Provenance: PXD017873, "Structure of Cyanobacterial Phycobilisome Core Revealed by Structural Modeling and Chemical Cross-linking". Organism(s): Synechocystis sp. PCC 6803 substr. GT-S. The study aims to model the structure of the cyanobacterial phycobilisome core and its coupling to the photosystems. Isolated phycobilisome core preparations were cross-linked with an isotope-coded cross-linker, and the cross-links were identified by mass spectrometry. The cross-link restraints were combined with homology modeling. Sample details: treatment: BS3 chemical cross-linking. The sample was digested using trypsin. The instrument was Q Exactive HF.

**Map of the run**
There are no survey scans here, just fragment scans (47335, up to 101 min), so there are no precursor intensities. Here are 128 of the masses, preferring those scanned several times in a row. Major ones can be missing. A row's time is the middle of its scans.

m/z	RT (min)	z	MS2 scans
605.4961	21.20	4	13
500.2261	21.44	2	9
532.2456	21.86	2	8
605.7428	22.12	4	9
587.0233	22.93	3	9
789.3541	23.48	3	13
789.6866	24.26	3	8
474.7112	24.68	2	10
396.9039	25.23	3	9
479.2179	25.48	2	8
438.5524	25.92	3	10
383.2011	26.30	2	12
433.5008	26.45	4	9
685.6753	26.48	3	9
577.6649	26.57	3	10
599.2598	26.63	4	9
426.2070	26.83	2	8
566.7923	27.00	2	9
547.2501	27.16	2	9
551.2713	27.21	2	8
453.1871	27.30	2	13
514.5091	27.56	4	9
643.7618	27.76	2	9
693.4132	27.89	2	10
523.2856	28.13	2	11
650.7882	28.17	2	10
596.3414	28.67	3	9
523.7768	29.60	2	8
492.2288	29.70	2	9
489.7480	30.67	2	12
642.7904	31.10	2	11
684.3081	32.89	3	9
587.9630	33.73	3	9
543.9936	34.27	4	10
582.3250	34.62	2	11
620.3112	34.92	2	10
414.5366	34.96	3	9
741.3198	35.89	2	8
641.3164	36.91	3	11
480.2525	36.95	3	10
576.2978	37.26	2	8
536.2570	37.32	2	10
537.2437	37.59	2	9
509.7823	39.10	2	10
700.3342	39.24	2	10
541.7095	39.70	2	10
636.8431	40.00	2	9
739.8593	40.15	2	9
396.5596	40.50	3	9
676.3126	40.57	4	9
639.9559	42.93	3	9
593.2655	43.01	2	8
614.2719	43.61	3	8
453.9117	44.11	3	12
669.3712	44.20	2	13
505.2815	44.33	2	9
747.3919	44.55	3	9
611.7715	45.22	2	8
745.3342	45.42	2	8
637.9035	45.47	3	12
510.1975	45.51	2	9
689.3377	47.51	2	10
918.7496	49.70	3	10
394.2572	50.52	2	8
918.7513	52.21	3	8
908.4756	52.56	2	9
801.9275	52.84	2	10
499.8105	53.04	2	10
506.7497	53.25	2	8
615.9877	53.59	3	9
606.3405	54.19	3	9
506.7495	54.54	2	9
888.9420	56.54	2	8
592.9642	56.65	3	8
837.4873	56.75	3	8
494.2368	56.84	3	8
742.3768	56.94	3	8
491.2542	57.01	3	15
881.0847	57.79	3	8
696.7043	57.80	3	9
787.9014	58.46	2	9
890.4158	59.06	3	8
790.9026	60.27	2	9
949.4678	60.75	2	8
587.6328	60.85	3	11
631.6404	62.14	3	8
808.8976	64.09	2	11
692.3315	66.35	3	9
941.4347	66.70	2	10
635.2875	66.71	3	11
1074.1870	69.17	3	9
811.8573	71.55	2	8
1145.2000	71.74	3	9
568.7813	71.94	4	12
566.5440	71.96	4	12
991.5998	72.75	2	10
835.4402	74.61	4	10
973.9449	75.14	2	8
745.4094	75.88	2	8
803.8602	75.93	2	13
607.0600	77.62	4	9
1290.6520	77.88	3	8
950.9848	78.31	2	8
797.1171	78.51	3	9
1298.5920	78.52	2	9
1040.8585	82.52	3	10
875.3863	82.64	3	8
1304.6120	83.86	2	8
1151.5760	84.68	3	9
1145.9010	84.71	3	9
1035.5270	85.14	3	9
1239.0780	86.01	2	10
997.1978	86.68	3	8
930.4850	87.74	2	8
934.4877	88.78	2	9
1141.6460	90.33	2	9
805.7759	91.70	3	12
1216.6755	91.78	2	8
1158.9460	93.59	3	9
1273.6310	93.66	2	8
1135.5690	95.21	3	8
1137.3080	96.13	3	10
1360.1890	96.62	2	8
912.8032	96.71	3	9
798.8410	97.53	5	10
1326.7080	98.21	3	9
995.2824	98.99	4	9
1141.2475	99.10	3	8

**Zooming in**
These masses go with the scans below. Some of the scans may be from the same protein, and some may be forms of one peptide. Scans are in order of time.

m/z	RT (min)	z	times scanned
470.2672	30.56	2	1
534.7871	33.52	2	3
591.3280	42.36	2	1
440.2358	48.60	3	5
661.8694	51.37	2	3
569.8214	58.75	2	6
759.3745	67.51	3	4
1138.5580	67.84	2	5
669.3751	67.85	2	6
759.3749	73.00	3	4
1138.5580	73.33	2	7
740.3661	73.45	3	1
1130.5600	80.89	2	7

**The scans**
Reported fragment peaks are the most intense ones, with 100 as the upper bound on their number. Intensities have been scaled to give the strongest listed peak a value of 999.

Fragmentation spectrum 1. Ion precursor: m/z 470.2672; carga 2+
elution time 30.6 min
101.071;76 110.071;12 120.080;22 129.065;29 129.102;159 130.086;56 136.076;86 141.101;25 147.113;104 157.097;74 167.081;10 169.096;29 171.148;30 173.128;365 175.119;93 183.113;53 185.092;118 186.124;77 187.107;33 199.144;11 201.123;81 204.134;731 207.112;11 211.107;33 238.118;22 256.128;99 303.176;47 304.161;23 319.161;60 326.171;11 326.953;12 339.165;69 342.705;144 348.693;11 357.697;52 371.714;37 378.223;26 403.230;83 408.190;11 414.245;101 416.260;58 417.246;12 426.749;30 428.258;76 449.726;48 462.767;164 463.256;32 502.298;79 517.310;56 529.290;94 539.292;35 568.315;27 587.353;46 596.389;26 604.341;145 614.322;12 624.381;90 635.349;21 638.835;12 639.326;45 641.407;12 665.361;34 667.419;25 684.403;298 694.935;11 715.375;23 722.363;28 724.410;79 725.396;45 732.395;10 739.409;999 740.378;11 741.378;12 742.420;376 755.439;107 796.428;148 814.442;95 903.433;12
Fragment annotation:
175.119 → y1
304.161 → y2
417.246 → y3
587.353 → y5
684.403 → y6
342.705 → y6²⁺
755.439 → y7
378.223 → y7²⁺
426.749 → y8²⁺
185.092 → b2
256.128 → b3
167.081 → b2-H2O
238.118 → b3-H2O
157.097 → a2
Top hit: SPAPGIIER (confidence 99%)
From: ATP synthase subunit alpha (atpA, P27179)

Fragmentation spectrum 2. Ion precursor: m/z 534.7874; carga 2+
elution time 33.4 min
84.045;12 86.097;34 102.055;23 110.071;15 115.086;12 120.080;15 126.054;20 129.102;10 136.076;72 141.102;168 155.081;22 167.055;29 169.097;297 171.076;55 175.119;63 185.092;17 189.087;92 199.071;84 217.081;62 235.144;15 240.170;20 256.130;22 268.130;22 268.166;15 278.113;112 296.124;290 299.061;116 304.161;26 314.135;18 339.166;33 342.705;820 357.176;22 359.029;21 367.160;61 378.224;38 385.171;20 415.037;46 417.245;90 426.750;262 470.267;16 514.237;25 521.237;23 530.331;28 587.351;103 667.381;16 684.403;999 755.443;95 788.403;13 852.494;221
Relative to scan 1, this peptide measures about 129.04 Da heavier. Shared peaks include that scan's y2, y3, y5, y6, y6²⁺, y7, y7²⁺ and y8²⁺. Moved by the same mass: scan 1's b2 to 314.135 (b3 here), b3 to 385.171 (b4 here).
Fragment annotation:
175.119 → y1
304.161 → y2
417.245 → y3
530.331 → y4
587.351 → y5
684.403 → y6
342.705 → y6²⁺
755.443 → y7
378.224 → y7²⁺
852.494 → y8
426.750 → y8²⁺
470.267 → y9²⁺
217.081 → b2
314.135 → b3
385.171 → b4
667.381 → y6-NH3
199.071 → b2-H2O
296.124 → b3-H2O
367.160 → b4-H2O
521.237 → b6-H2O
102.055 → a1
189.087 → a2
357.176 → a4
141.102 → int PA-CO
155.081 → int PG
169.097 → int PA
185.092 → int SP
256.130 → int SPA
268.166 → int PGI
84.045 → immonium E-H2O
86.097 → immonium L/I
Top hit: ESPAPGIIER (confidence 99%)
From: ATP synthase subunit alpha (atpA, P27179)

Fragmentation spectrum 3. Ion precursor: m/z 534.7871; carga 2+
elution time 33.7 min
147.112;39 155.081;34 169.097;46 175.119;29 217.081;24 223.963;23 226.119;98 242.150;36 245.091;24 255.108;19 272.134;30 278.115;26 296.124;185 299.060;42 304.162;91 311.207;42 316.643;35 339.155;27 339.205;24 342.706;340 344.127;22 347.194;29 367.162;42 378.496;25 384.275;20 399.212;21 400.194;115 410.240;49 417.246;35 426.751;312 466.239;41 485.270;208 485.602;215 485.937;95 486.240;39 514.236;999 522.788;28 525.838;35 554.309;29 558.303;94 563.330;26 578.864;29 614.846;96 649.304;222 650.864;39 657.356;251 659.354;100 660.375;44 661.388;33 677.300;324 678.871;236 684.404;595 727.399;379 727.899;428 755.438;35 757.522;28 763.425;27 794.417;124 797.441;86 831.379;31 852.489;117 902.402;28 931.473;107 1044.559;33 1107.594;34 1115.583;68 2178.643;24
Same precursor as scan 2 and at about the same time. Recurring here: that scan's y1, y2, y3, y6, y6²⁺, y7, y8 and y8²⁺.
Fragment annotation:
175.119 → y1
304.162 → y2
417.246 → y3
684.404 → y6
342.706 → y6²⁺
755.438 → y7
852.489 → y8
426.751 → y8²⁺
217.081 → b2
296.124 → b3-H2O
367.162 → b4-H2O
226.119 → int APG
339.205 → int APGI
Top hit: ESPAPGIIER (confidence 99%)
From: ATP synthase subunit alpha (atpA, P27179)

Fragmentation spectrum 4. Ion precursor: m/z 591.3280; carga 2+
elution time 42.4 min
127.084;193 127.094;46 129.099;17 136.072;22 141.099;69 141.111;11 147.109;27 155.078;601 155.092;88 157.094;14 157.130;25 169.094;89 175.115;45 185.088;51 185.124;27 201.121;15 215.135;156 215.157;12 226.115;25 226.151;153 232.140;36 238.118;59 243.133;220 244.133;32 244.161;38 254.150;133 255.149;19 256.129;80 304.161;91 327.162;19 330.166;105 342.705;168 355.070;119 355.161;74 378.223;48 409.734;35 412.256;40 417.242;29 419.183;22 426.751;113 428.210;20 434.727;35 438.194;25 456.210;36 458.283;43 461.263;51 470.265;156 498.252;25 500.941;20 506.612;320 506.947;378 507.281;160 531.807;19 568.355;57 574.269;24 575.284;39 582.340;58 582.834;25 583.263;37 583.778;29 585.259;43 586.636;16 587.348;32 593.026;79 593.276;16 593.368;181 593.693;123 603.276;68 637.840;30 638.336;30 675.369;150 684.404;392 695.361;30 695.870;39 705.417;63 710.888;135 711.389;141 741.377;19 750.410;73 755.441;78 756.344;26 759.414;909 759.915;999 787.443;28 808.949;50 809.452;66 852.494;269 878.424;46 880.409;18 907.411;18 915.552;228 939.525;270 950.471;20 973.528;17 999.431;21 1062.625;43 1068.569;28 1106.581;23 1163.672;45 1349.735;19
Compared with scan 2, this peptide measures about 113.08 Da heavier. The peaks in common include scan 2's y5, y6, y6²⁺, y7, y7²⁺, y8, y8²⁺ and y9²⁺. Moved by the same mass: that scan's b2 to 330.166 (b3 here), b4 to 498.252 (b5 here).
Fragment annotation:
304.161 → y2
417.242 → y3
587.348 → y5
684.404 → y6
342.705 → y6²⁺
755.441 → y7
378.223 → y7²⁺
852.494 → y8
426.751 → y8²⁺
939.525 → y9
470.265 → y9²⁺
1068.569 → y10
243.133 → b2
330.166 → b3
498.252 → b5
461.263 → y9-H2O²⁺
238.118 → int SPA-H2O
256.129 → int SPA
Top hit: LESPAPGIIER (confidence 99%)
From: ATP synthase subunit alpha (atpA, P27179)

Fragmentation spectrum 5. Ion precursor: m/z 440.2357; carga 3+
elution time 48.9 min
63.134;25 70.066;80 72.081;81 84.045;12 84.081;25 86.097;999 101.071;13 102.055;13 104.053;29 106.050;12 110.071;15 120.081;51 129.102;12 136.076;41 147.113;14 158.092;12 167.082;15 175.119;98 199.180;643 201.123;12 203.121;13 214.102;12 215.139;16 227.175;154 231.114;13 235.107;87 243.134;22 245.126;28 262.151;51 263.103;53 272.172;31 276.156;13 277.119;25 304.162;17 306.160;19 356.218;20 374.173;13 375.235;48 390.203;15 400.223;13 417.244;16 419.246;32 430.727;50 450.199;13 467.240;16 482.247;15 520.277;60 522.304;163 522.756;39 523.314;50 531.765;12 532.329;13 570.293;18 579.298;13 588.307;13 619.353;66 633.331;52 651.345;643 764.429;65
Fragment annotation: no assignments
Top hit: unknown

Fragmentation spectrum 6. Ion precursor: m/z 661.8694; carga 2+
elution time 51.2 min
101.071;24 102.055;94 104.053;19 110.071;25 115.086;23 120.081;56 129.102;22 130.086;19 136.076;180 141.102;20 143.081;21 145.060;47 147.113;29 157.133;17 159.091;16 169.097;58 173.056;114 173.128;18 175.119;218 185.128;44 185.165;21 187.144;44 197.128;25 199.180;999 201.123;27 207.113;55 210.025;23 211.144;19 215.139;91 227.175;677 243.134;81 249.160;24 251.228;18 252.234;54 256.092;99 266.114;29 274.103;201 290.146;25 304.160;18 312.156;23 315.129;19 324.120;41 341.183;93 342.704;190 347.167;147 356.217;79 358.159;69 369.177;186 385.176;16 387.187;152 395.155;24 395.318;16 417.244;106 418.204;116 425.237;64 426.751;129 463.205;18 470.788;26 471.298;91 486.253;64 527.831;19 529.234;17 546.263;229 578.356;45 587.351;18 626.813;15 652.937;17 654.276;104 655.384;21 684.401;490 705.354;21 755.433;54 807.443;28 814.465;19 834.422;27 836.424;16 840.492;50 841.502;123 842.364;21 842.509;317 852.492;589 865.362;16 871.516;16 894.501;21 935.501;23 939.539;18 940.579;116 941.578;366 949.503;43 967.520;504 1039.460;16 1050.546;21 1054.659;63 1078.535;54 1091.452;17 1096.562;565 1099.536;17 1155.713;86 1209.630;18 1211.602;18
Against scan 4, this peptide measures about 141.08 Da heavier. Recurring here: scan 4's y2, y3, y5, y6, y6²⁺, y7, y8 and y8²⁺. Moved by the same mass: that scan's y10 to 1209.630 (y11 here).
Fragment annotation:
175.119 → y1
304.160 → y2
417.244 → y3
587.351 → y5
684.401 → y6
342.704 → y6²⁺
755.433 → y7
852.492 → y8
426.751 → y8²⁺
967.520 → y9
1096.562 → y10
1209.630 → y11
227.175 → b2
356.217 → b3
949.503 → y9-H2O
1078.535 → y10-H2O
199.180 → a2
141.102 → int PA-CO
169.097 → int PA
215.139 → int LE-CO
243.134 → int LE
358.159 → int LES[Formyl]
102.055 → immonium E
Top hit: LLES[Formyl]PAPGIIER (confidence 90%)
From: ATP synthase subunit alpha (atpA, P27179)

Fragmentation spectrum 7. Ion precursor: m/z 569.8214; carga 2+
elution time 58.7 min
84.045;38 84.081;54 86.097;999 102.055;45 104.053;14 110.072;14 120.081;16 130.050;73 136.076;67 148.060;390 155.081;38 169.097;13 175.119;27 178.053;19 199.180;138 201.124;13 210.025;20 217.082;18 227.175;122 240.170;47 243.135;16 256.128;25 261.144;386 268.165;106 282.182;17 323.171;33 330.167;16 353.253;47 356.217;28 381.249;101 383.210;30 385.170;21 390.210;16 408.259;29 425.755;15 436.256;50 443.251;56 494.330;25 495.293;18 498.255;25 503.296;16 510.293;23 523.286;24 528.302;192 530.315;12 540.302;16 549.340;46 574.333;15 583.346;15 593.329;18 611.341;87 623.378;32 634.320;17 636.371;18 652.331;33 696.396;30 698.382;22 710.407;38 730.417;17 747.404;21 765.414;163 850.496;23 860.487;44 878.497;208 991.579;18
Fragment annotation:
148.060 → y1
261.144 → y2
528.302 → y5
696.396 → y7
227.175 → b2
356.217 → b3
443.251 → b4
540.302 → b5
611.341 → b6
765.414 → b8
878.497 → b9
991.579 → b10
130.050 → y1-H2O
243.135 → y2-H2O
510.293 → y5-H2O
593.329 → b6-H2O
747.404 → b8-H2O
860.487 → b9-H2O
199.180 → a2
583.346 → a6
155.081 → int PG
169.097 → int PA
217.082 → int ES
256.128 → int SPA
268.165 → int PGI
323.171 → int PAPG
330.167 → int LES
381.249 → int PGII
385.170 → int ESPA
436.256 → int PAPGI
549.340 → int PAPGII
84.045 → immonium E-H2O
86.097 → immonium L/I
102.055 → immonium E
Top hit: LLESPAPGIIE (confidence 99%)
From: ATP synthase subunit alpha (atpA, P27179)

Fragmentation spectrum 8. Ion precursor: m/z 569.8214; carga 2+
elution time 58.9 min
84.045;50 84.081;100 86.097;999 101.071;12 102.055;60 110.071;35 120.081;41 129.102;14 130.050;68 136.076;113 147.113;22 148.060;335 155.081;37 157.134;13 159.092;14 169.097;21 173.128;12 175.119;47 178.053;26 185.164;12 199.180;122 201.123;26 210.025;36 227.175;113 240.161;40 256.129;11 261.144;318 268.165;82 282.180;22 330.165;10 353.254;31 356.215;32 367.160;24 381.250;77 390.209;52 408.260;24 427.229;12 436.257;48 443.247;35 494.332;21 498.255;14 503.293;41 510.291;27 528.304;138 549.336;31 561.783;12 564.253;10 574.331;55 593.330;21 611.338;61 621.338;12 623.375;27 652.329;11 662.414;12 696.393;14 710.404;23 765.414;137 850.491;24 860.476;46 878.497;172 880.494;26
The same precursor as scan 7 and at about the same time. Shared peaks include that scan's b4, b6, b8, b9, y1, y2, y5 and y7.
Fragment annotation:
148.060 → y1
261.144 → y2
528.304 → y5
696.393 → y7
227.175 → b2
356.215 → b3
443.247 → b4
611.338 → b6
765.414 → b8
878.497 → b9
130.050 → y1-H2O
510.291 → y5-H2O
593.330 → b6-H2O
199.180 → a2
155.081 → int PG
169.097 → int PA
256.129 → int SPA
268.165 → int PGI
330.165 → int LES
381.250 → int PGII
436.257 → int PAPGI
549.336 → int PAPGII
84.045 → immonium E-H2O
86.097 → immonium L/I
102.055 → immonium E
Top hit: LLESPAPGIIE (confidence 99%)
From: ATP synthase subunit alpha (atpA, P27179)

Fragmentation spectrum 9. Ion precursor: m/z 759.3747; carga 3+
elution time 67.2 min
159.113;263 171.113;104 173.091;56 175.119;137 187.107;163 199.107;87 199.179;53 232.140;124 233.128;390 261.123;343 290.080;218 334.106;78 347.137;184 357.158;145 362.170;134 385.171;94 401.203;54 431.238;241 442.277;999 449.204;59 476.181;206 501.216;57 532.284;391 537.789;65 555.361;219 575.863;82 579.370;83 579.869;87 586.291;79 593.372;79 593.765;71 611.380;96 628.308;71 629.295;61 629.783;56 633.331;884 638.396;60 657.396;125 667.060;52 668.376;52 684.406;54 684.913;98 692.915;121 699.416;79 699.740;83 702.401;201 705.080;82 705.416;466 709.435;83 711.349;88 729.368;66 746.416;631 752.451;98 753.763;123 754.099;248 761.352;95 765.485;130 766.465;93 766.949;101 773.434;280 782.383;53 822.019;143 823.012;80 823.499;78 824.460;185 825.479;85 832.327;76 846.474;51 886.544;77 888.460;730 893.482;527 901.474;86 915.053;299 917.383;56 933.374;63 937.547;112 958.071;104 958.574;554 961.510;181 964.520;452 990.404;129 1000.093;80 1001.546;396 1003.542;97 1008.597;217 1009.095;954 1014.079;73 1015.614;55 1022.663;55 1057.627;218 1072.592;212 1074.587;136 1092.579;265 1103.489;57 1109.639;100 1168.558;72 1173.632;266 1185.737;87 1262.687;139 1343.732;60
Fragment annotation:
175.119 → y1
232.140 → y2
442.277 → y4
555.361 → y5
702.401 → y6
773.434 → y7
888.460 → y8
1001.546 → y9
1072.592 → y10
1173.632 → y11
1343.732 → y13
187.107 → b2
347.137 → b3
476.181 → b4
832.327 → b7
933.374 → b8
990.404 → b9
1103.489 → b10
638.396 → y6-CH4SO
709.435 → y7-CH4SO
824.460 → y8-CH4SO
937.547 → y9-CH4SO
1109.639 → y11-CH4SO
159.113 → a2
334.106 → int DAM[Oxidation]
357.158 → int PMQ
401.203 → int TAID
628.308 → int PMQTGI
Top hit: SVC[Carbamidomethyl]EPMQTGITAIDAM[Oxidation]IPIGR (confidence 99%)
From: ATP synthase subunit alpha (atpA, P27179)

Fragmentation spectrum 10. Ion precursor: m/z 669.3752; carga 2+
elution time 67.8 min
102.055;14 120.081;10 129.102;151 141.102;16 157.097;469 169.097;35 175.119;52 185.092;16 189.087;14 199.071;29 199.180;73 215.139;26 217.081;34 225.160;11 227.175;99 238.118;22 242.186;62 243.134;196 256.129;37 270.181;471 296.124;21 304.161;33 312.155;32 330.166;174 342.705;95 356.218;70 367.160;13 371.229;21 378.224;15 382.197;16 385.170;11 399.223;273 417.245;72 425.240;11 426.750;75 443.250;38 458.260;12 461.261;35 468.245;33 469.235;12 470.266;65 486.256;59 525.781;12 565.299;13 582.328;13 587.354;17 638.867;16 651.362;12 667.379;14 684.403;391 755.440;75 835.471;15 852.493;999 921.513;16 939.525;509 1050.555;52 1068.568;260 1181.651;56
Against scan 6, the neutral mass is about 15.01 Da heavier. The peaks in common include that scan's y2, y3, y5, y6, y6²⁺, y7, y8 and y8²⁺.
Fragment annotation:
175.119 → y1
304.161 → y2
417.245 → y3
587.354 → y5
684.403 → y6
342.705 → y6²⁺
755.440 → y7
378.224 → y7²⁺
852.493 → y8
426.750 → y8²⁺
939.525 → y9
470.266 → y9²⁺
1068.568 → y10
1181.651 → y11
157.097 → b1
270.181 → b2
399.223 → b3
486.256 → b4
667.379 → y6-NH3
835.471 → y8-NH3
461.261 → y9-H2O²⁺
1050.555 → y10-H2O
525.781 → y10-H2O²⁺
582.328 → y11-H2O²⁺
468.245 → b4-H2O
565.299 → b5-H2O
129.102 → a1
242.186 → a2
371.229 → a3
458.260 → a4
141.102 → int PA-CO
169.097 → int PA
185.092 → int SP
189.087 → int ES-CO
199.071 → int ES-H2O
199.180 → int II-CO
215.139 → int LE-CO
217.081 → int ES
227.175 → int II
238.118 → int SPA-H2O
243.134 → int LE
256.129 → int SPA
312.155 → int LES-H2O
330.166 → int LES
356.218 → int IIE
385.170 → int ESPA
102.055 → immonium E
Top hit: [Carbamyl]-LLESPAPGIIER (confidence 90%)
From: ATP synthase subunit alpha (atpA, P27179)

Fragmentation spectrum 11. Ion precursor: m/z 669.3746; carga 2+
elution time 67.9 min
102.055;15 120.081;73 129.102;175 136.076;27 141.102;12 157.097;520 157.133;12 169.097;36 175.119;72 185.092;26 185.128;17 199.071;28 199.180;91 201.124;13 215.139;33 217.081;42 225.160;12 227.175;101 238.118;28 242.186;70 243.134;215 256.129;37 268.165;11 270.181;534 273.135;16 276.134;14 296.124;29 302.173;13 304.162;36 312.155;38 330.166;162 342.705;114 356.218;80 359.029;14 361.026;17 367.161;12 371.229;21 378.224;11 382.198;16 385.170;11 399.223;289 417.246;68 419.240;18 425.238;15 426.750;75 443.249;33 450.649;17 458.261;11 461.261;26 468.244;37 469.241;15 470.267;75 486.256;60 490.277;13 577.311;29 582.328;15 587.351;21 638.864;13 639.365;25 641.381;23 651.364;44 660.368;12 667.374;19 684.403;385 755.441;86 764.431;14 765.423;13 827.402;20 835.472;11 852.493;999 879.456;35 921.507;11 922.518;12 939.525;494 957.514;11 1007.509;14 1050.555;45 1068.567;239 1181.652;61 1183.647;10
The same precursor as scan 10 and at about the same time. Shared peaks include scan 10's y7, y7²⁺, y8, y8²⁺, y9, y9²⁺, y10 and y11.
Fragment annotation:
175.119 → y1
304.162 → y2
417.246 → y3
587.351 → y5
684.403 → y6
342.705 → y6²⁺
755.441 → y7
378.224 → y7²⁺
852.493 → y8
426.750 → y8²⁺
939.525 → y9
470.267 → y9²⁺
1068.567 → y10
1181.652 → y11
157.097 → b1
270.181 → b2
399.223 → b3
486.256 → b4
921.507 → b9
667.374 → y6-NH3
835.472 → y8-NH3
461.261 → y9-H2O²⁺
1050.555 → y10-H2O
582.328 → y11-H2O²⁺
468.244 → b4-H2O
129.102 → a1
242.186 → a2
371.229 → a3
458.261 → a4
660.368 → p-H2O²⁺
141.102 → int PA-CO
169.097 → int PA
185.092 → int SP
199.071 → int ES-H2O
199.180 → int II-CO
215.139 → int LE-CO
217.081 → int ES
227.175 → int II
238.118 → int SPA-H2O
243.134 → int LE
256.129 → int SPA
268.165 → int PGI
312.155 → int LES-H2O
330.166 → int LES
356.218 → int IIE
385.170 → int ESPA
102.055 → immonium E
922.518 → b9 isotope
Top hit: [Carbamyl]-LLESPAPGIIER (confidence 85%)
From: ATP synthase subunit alpha (atpA, P27179)

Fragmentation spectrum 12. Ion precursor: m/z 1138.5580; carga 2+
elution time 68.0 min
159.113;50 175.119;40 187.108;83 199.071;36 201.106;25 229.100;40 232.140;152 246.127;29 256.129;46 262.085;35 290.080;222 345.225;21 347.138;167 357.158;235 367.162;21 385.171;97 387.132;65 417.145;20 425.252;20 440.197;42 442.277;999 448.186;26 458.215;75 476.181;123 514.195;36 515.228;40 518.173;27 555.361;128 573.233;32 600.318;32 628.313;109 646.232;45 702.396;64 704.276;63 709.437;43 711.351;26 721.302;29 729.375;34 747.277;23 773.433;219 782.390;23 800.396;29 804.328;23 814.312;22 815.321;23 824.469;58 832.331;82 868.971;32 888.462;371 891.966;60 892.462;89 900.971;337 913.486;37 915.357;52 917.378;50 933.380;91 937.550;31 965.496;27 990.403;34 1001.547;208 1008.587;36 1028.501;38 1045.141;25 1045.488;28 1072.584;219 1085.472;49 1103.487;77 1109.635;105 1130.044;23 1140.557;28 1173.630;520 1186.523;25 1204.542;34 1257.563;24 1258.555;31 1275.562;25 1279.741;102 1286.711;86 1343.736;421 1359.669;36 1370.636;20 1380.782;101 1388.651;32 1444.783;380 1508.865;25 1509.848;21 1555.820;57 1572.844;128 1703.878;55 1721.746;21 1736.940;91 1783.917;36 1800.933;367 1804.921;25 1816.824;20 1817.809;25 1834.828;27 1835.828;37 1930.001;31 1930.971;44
Same neutral mass as scan 9, at another charge. The peaks in common include that scan's y5, y6, y7, y8, y9, y10, y11 and y13.
Fragment annotation:
175.119 → y1
232.140 → y2
345.225 → y3
442.277 → y4
555.361 → y5
702.396 → y6
773.433 → y7
888.462 → y8
1001.547 → y9
1072.584 → y10
1173.630 → y11
1286.711 → y12
1343.736 → y13
1444.783 → y14
1572.844 → y15
1703.878 → y16
1800.933 → y17
900.971 → y17²⁺
965.496 → y18²⁺
187.108 → b2
347.138 → b3
476.181 → b4
573.233 → b5
704.276 → b6
832.331 → b7
933.380 → b8
990.403 → b9
1103.487 → b10
1204.542 → b11
1275.562 → b12
1388.651 → b13
1721.746 → b16
1834.828 → b17
425.252 → y4-NH3
709.437 → y7-CH4SO
937.550 → y9-CH4SO
1008.587 → y10-CH4SO
1109.635 → y11-CH4SO
1279.741 → y13-CH4SO
1380.782 → y14-CH4SO
1555.820 → y15-NH3
1736.940 → y17-CH4SO
1783.917 → y17-NH3
868.971 → y17-CH4SO²⁺
891.966 → y17-H2O²⁺
892.462 → y17-NH3²⁺
1085.472 → b10-H2O
1186.523 → b11-H2O
1257.563 → b12-H2O
1258.555 → b12-NH3
1370.636 → b13-H2O
1816.824 → b17-H2O
1817.809 → b17-NH3
159.113 → a2
448.186 → a4
1130.044 → p-NH3²⁺
201.106 → int PM-CO
229.100 → int PM
262.085 → int C[Carbamidomethyl]E-CO
290.080 → int C[Carbamidomethyl]E
357.158 → int PMQ
387.132 → int C[Carbamidomethyl]EP
515.228 → int PMQTG
518.173 → int C[Carbamidomethyl]EPM
628.313 → int PMQTGI
1835.828 → b17 isotope
Top hit: SVC[Carbamidomethyl]EPMQTGITAIDAM[Oxidation]IPIGR (confidence 99%)
From: ATP synthase subunit alpha (atpA, P27179)

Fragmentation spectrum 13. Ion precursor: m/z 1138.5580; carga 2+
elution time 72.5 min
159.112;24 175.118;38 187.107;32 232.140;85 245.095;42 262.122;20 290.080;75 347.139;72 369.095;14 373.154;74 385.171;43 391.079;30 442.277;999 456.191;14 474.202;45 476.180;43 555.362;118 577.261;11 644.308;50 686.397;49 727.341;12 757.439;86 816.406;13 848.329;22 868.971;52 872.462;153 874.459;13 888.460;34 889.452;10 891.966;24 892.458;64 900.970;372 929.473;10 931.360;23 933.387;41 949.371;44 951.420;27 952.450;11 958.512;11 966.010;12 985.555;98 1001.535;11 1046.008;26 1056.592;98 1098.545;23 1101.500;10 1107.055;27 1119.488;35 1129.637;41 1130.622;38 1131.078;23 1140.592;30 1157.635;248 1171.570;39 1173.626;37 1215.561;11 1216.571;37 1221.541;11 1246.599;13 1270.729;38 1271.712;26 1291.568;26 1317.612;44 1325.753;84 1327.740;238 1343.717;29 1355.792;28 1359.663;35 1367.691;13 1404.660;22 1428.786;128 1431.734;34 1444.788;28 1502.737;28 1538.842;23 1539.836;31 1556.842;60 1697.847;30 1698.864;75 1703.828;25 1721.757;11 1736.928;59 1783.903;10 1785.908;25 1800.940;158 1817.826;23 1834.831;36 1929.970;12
Same precursor as scan 12, but 4 min later. A modification may sit on another residue here, which would move the fragments between the two sites. Recurring here: that scan's b16, b17, y1, y2, y4, y5, y17 and y17²⁺.
Fragment annotation:
175.118 → y1
232.140 → y2
442.277 → y4
555.362 → y5
686.397 → y6
757.439 → y7
872.462 → y8
985.555 → y9
1056.592 → y10
1157.635 → y11
1270.729 → y12
1327.740 → y13
1428.786 → y14
1556.842 → y15
1800.940 → y17
900.970 → y17²⁺
1929.970 → y18
187.107 → b2
347.139 → b3
476.180 → b4
848.329 → b7
949.371 → b8
1119.488 → b10
1291.568 → b12
1404.660 → b13
1721.757 → b16
1834.831 → b17
1140.592 → y11-NH3
1538.842 → y15-H2O
1539.836 → y15-NH3
1736.928 → y17-CH4SO
1783.903 → y17-NH3
868.971 → y17-CH4SO²⁺
891.966 → y17-H2O²⁺
892.458 → y17-NH3²⁺
931.360 → b8-H2O
1817.826 → b17-NH3
159.112 → a2
245.095 → int PM[Oxidation]
290.080 → int C[Carbamidomethyl]E
373.154 → int PM[Oxidation]Q
474.202 → int PM[Oxidation]QT
644.308 → int PM[Oxidation]QTGI
Top hit: SVC[Carbamidomethyl]EPM[Oxidation]QTGITAIDAMIPIGR (confidence 99%)
From: ATP synthase subunit alpha (atpA, P27179)

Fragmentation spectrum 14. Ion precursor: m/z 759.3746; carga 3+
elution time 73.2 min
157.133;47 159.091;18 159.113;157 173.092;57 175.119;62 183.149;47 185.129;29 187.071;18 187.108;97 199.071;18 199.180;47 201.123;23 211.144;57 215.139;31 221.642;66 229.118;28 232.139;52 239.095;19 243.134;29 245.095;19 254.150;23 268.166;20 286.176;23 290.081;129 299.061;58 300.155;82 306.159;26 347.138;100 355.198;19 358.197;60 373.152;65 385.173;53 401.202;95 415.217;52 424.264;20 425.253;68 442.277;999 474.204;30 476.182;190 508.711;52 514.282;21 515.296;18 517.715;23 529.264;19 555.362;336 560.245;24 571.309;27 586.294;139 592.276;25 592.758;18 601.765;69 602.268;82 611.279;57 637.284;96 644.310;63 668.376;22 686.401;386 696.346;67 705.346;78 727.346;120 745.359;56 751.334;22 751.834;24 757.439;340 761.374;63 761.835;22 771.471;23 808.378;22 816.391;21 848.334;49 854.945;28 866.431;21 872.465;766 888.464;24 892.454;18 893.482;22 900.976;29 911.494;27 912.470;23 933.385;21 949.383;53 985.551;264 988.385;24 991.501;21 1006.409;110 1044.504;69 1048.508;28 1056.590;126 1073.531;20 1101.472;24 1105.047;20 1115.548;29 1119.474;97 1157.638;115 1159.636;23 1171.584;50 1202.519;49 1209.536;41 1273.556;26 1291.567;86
The same precursor as scan 9, but 6 min later. A modification may sit on another residue here, which would move the fragments between the two sites. Recurring here: scan 9's b2, b3, b4, y1, y2, y4 and y5.
Fragment annotation:
175.119 → y1
232.139 → y2
442.277 → y4
221.642 → y4²⁺
555.362 → y5
686.401 → y6
757.439 → y7
872.465 → y8
985.551 → y9
1056.590 → y10
1157.638 → y11
900.976 → y17²⁺
187.108 → b2
347.138 → b3
476.182 → b4
848.334 → b7
949.383 → b8
1119.474 → b10
1291.567 → b12
424.264 → y4-H2O
425.253 → y4-NH3
892.454 → y17-NH3²⁺
988.385 → b9-H2O
1101.472 → b10-H2O
1202.519 → b11-H2O
1273.556 → b12-H2O
159.113 → a2
157.133 → int AI-CO
173.092 → int TA
183.149 → int IP-CO
185.129 → int AI
187.071 → int DA
201.123 → int ID-CO
211.144 → int IP
215.139 → int IT
229.118 → int ID
245.095 → int PM[Oxidation]
268.166 → int PIG
286.176 → int ITA
290.081 → int C[Carbamidomethyl]E
300.155 → int AID
373.152 → int PM[Oxidation]Q
401.202 → int TAID
474.204 → int PM[Oxidation]QT
644.310 → int PM[Oxidation]QTGI
Top hit: SVC[Carbamidomethyl]EPM[Oxidation]QTGITAIDAMIPIGR (confidence 99%)
From: ATP synthase subunit alpha (atpA, P27179)

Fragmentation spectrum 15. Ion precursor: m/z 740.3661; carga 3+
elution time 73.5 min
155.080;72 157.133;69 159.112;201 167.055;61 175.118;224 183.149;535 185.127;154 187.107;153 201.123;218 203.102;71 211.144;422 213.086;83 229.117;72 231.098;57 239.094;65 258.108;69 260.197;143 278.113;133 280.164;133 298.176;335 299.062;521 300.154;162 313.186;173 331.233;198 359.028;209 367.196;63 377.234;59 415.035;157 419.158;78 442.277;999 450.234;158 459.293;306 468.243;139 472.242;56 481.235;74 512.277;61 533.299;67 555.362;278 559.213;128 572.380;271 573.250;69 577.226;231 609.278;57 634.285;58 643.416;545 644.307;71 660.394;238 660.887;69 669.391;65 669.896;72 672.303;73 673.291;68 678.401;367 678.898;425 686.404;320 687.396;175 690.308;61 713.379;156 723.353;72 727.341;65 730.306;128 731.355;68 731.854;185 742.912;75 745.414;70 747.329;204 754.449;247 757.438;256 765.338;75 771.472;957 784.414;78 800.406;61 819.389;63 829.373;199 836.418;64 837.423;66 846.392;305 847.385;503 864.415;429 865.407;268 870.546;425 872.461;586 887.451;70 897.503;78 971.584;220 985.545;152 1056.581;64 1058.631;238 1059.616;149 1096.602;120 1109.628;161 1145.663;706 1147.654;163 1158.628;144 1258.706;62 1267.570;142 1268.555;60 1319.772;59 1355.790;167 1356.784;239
Compared with scan 12, this peptide measures about 57.02 Da lighter. Recurring here: that scan's b2, y1, y4 and y5. Shifted by that mass: that scan's b4 to 419.158.
Fragment annotation:
175.118 → y1
442.277 → y4
555.362 → y5
686.404 → y6
757.438 → y7
872.461 → y8
985.545 → y9
1056.581 → y10
187.107 → b2
419.158 → b4
159.112 → a2
Top hit: SVCEPM[Oxidation]QTGITAIDAMIPIGR (confidence 95%)
From: ATP synthase subunit alpha (atpA, P27179)

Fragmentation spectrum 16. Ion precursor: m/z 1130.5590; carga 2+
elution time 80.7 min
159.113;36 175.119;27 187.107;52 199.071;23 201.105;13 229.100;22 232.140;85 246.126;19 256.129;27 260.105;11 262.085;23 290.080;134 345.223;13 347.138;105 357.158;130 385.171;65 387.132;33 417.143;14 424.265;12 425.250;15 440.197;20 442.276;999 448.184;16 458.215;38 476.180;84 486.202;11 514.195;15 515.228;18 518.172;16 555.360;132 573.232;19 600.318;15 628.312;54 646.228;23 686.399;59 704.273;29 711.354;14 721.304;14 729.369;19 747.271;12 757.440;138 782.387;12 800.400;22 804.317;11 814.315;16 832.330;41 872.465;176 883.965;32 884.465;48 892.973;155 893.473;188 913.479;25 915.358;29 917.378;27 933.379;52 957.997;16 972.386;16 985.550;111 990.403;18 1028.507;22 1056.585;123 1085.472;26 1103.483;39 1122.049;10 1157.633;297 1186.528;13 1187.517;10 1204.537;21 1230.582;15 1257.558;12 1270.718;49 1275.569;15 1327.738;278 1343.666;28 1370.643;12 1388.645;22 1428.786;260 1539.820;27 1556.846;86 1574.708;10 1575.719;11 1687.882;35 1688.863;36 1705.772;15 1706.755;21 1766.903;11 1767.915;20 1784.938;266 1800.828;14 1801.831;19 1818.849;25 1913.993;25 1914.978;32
Relative to scan 12, this peptide measures about 16.00 Da lighter. Recurring here: scan 12's b11, b12, b13, y1, y2, y3, y4 and y5. Moved by the same mass: that scan's b17 to 1818.849, y6 to 686.399, y7 to 757.440, y8 to 872.465, y9 to 985.550.
Fragment annotation:
175.119 → y1
232.140 → y2
345.223 → y3
442.276 → y4
555.360 → y5
686.399 → y6
757.440 → y7
872.465 → y8
985.550 → y9
1056.585 → y10
1157.633 → y11
1270.718 → y12
1327.738 → y13
1428.786 → y14
1556.846 → y15
1687.882 → y16
1784.938 → y17
892.973 → y17²⁺
1913.993 → y18
187.107 → b2
347.138 → b3
476.180 → b4
573.232 → b5
704.273 → b6
832.330 → b7
933.379 → b8
990.403 → b9
1103.483 → b10
1204.537 → b11
1275.569 → b12
1388.645 → b13
1574.708 → b15
1818.849 → b17
424.265 → y4-H2O
425.250 → y4-NH3
1539.820 → y15-NH3
1767.915 → y17-NH3
883.965 → y17-H2O²⁺
884.465 → y17-NH3²⁺
1028.507 → y19-H2O²⁺
814.315 → b7-H2O
972.386 → b9-H2O
1085.472 → b10-H2O
1186.528 → b11-H2O
1257.558 → b12-H2O
1370.643 → b13-H2O
1800.828 → b17-H2O
159.113 → a2
448.184 → a4
1122.049 → p-NH3²⁺
201.105 → int PM-CO
229.100 → int PM
260.105 → int VC[Carbamidomethyl]
262.085 → int C[Carbamidomethyl]E-CO
290.080 → int C[Carbamidomethyl]E
357.158 → int PMQ
387.132 → int C[Carbamidomethyl]EP
486.202 → int VC[Carbamidomethyl]EP
515.228 → int PMQTG
518.172 → int C[Carbamidomethyl]EPM
628.312 → int PMQTGI
893.473 → y17²⁺ isotope
1575.719 → b15 isotope
1801.831 → b17-H2O isotope
Top hit: SVC[Carbamidomethyl]EPMQTGITAIDAMIPIGR (confidence 99%)
From: ATP synthase subunit alpha (atpA, P27179)

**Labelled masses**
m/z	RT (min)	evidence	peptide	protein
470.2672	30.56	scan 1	SPAPGIIER	atpA
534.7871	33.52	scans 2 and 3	ESPAPGIIER	atpA
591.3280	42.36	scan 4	LESPAPGIIER	atpA
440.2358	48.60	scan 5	unknown	-
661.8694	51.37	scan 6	LLES[Formyl]PAPGIIER	atpA
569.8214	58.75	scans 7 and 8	LLESPAPGIIE	atpA
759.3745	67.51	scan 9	SVC[Carbamidomethyl]EPMQTGITAIDAM[Oxidation]IPIGR	atpA
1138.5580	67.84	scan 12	SVC[Carbamidomethyl]EPMQTGITAIDAM[Oxidation]IPIGR	atpA
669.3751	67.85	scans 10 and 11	[Carbamyl]-LLESPAPGIIER	atpA
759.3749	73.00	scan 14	SVC[Carbamidomethyl]EPM[Oxidation]QTGITAIDAMIPIGR	atpA
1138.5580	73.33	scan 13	SVC[Carbamidomethyl]EPM[Oxidation]QTGITAIDAMIPIGR	atpA
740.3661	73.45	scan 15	SVCEPM[Oxidation]QTGITAIDAMIPIGR	atpA
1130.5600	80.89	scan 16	SVC[Carbamidomethyl]EPMQTGITAIDAMIPIGR	atpA

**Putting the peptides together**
- Scans 1, 2, 3, 4, 6, 7, 8, 9, 10, 11, 12, 13, 14, 15 and 16: 6 peptides of ATP synthase subunit alpha (atpA, P27179). These scans cover residues 129-140 and 142-162 of its 503 residues.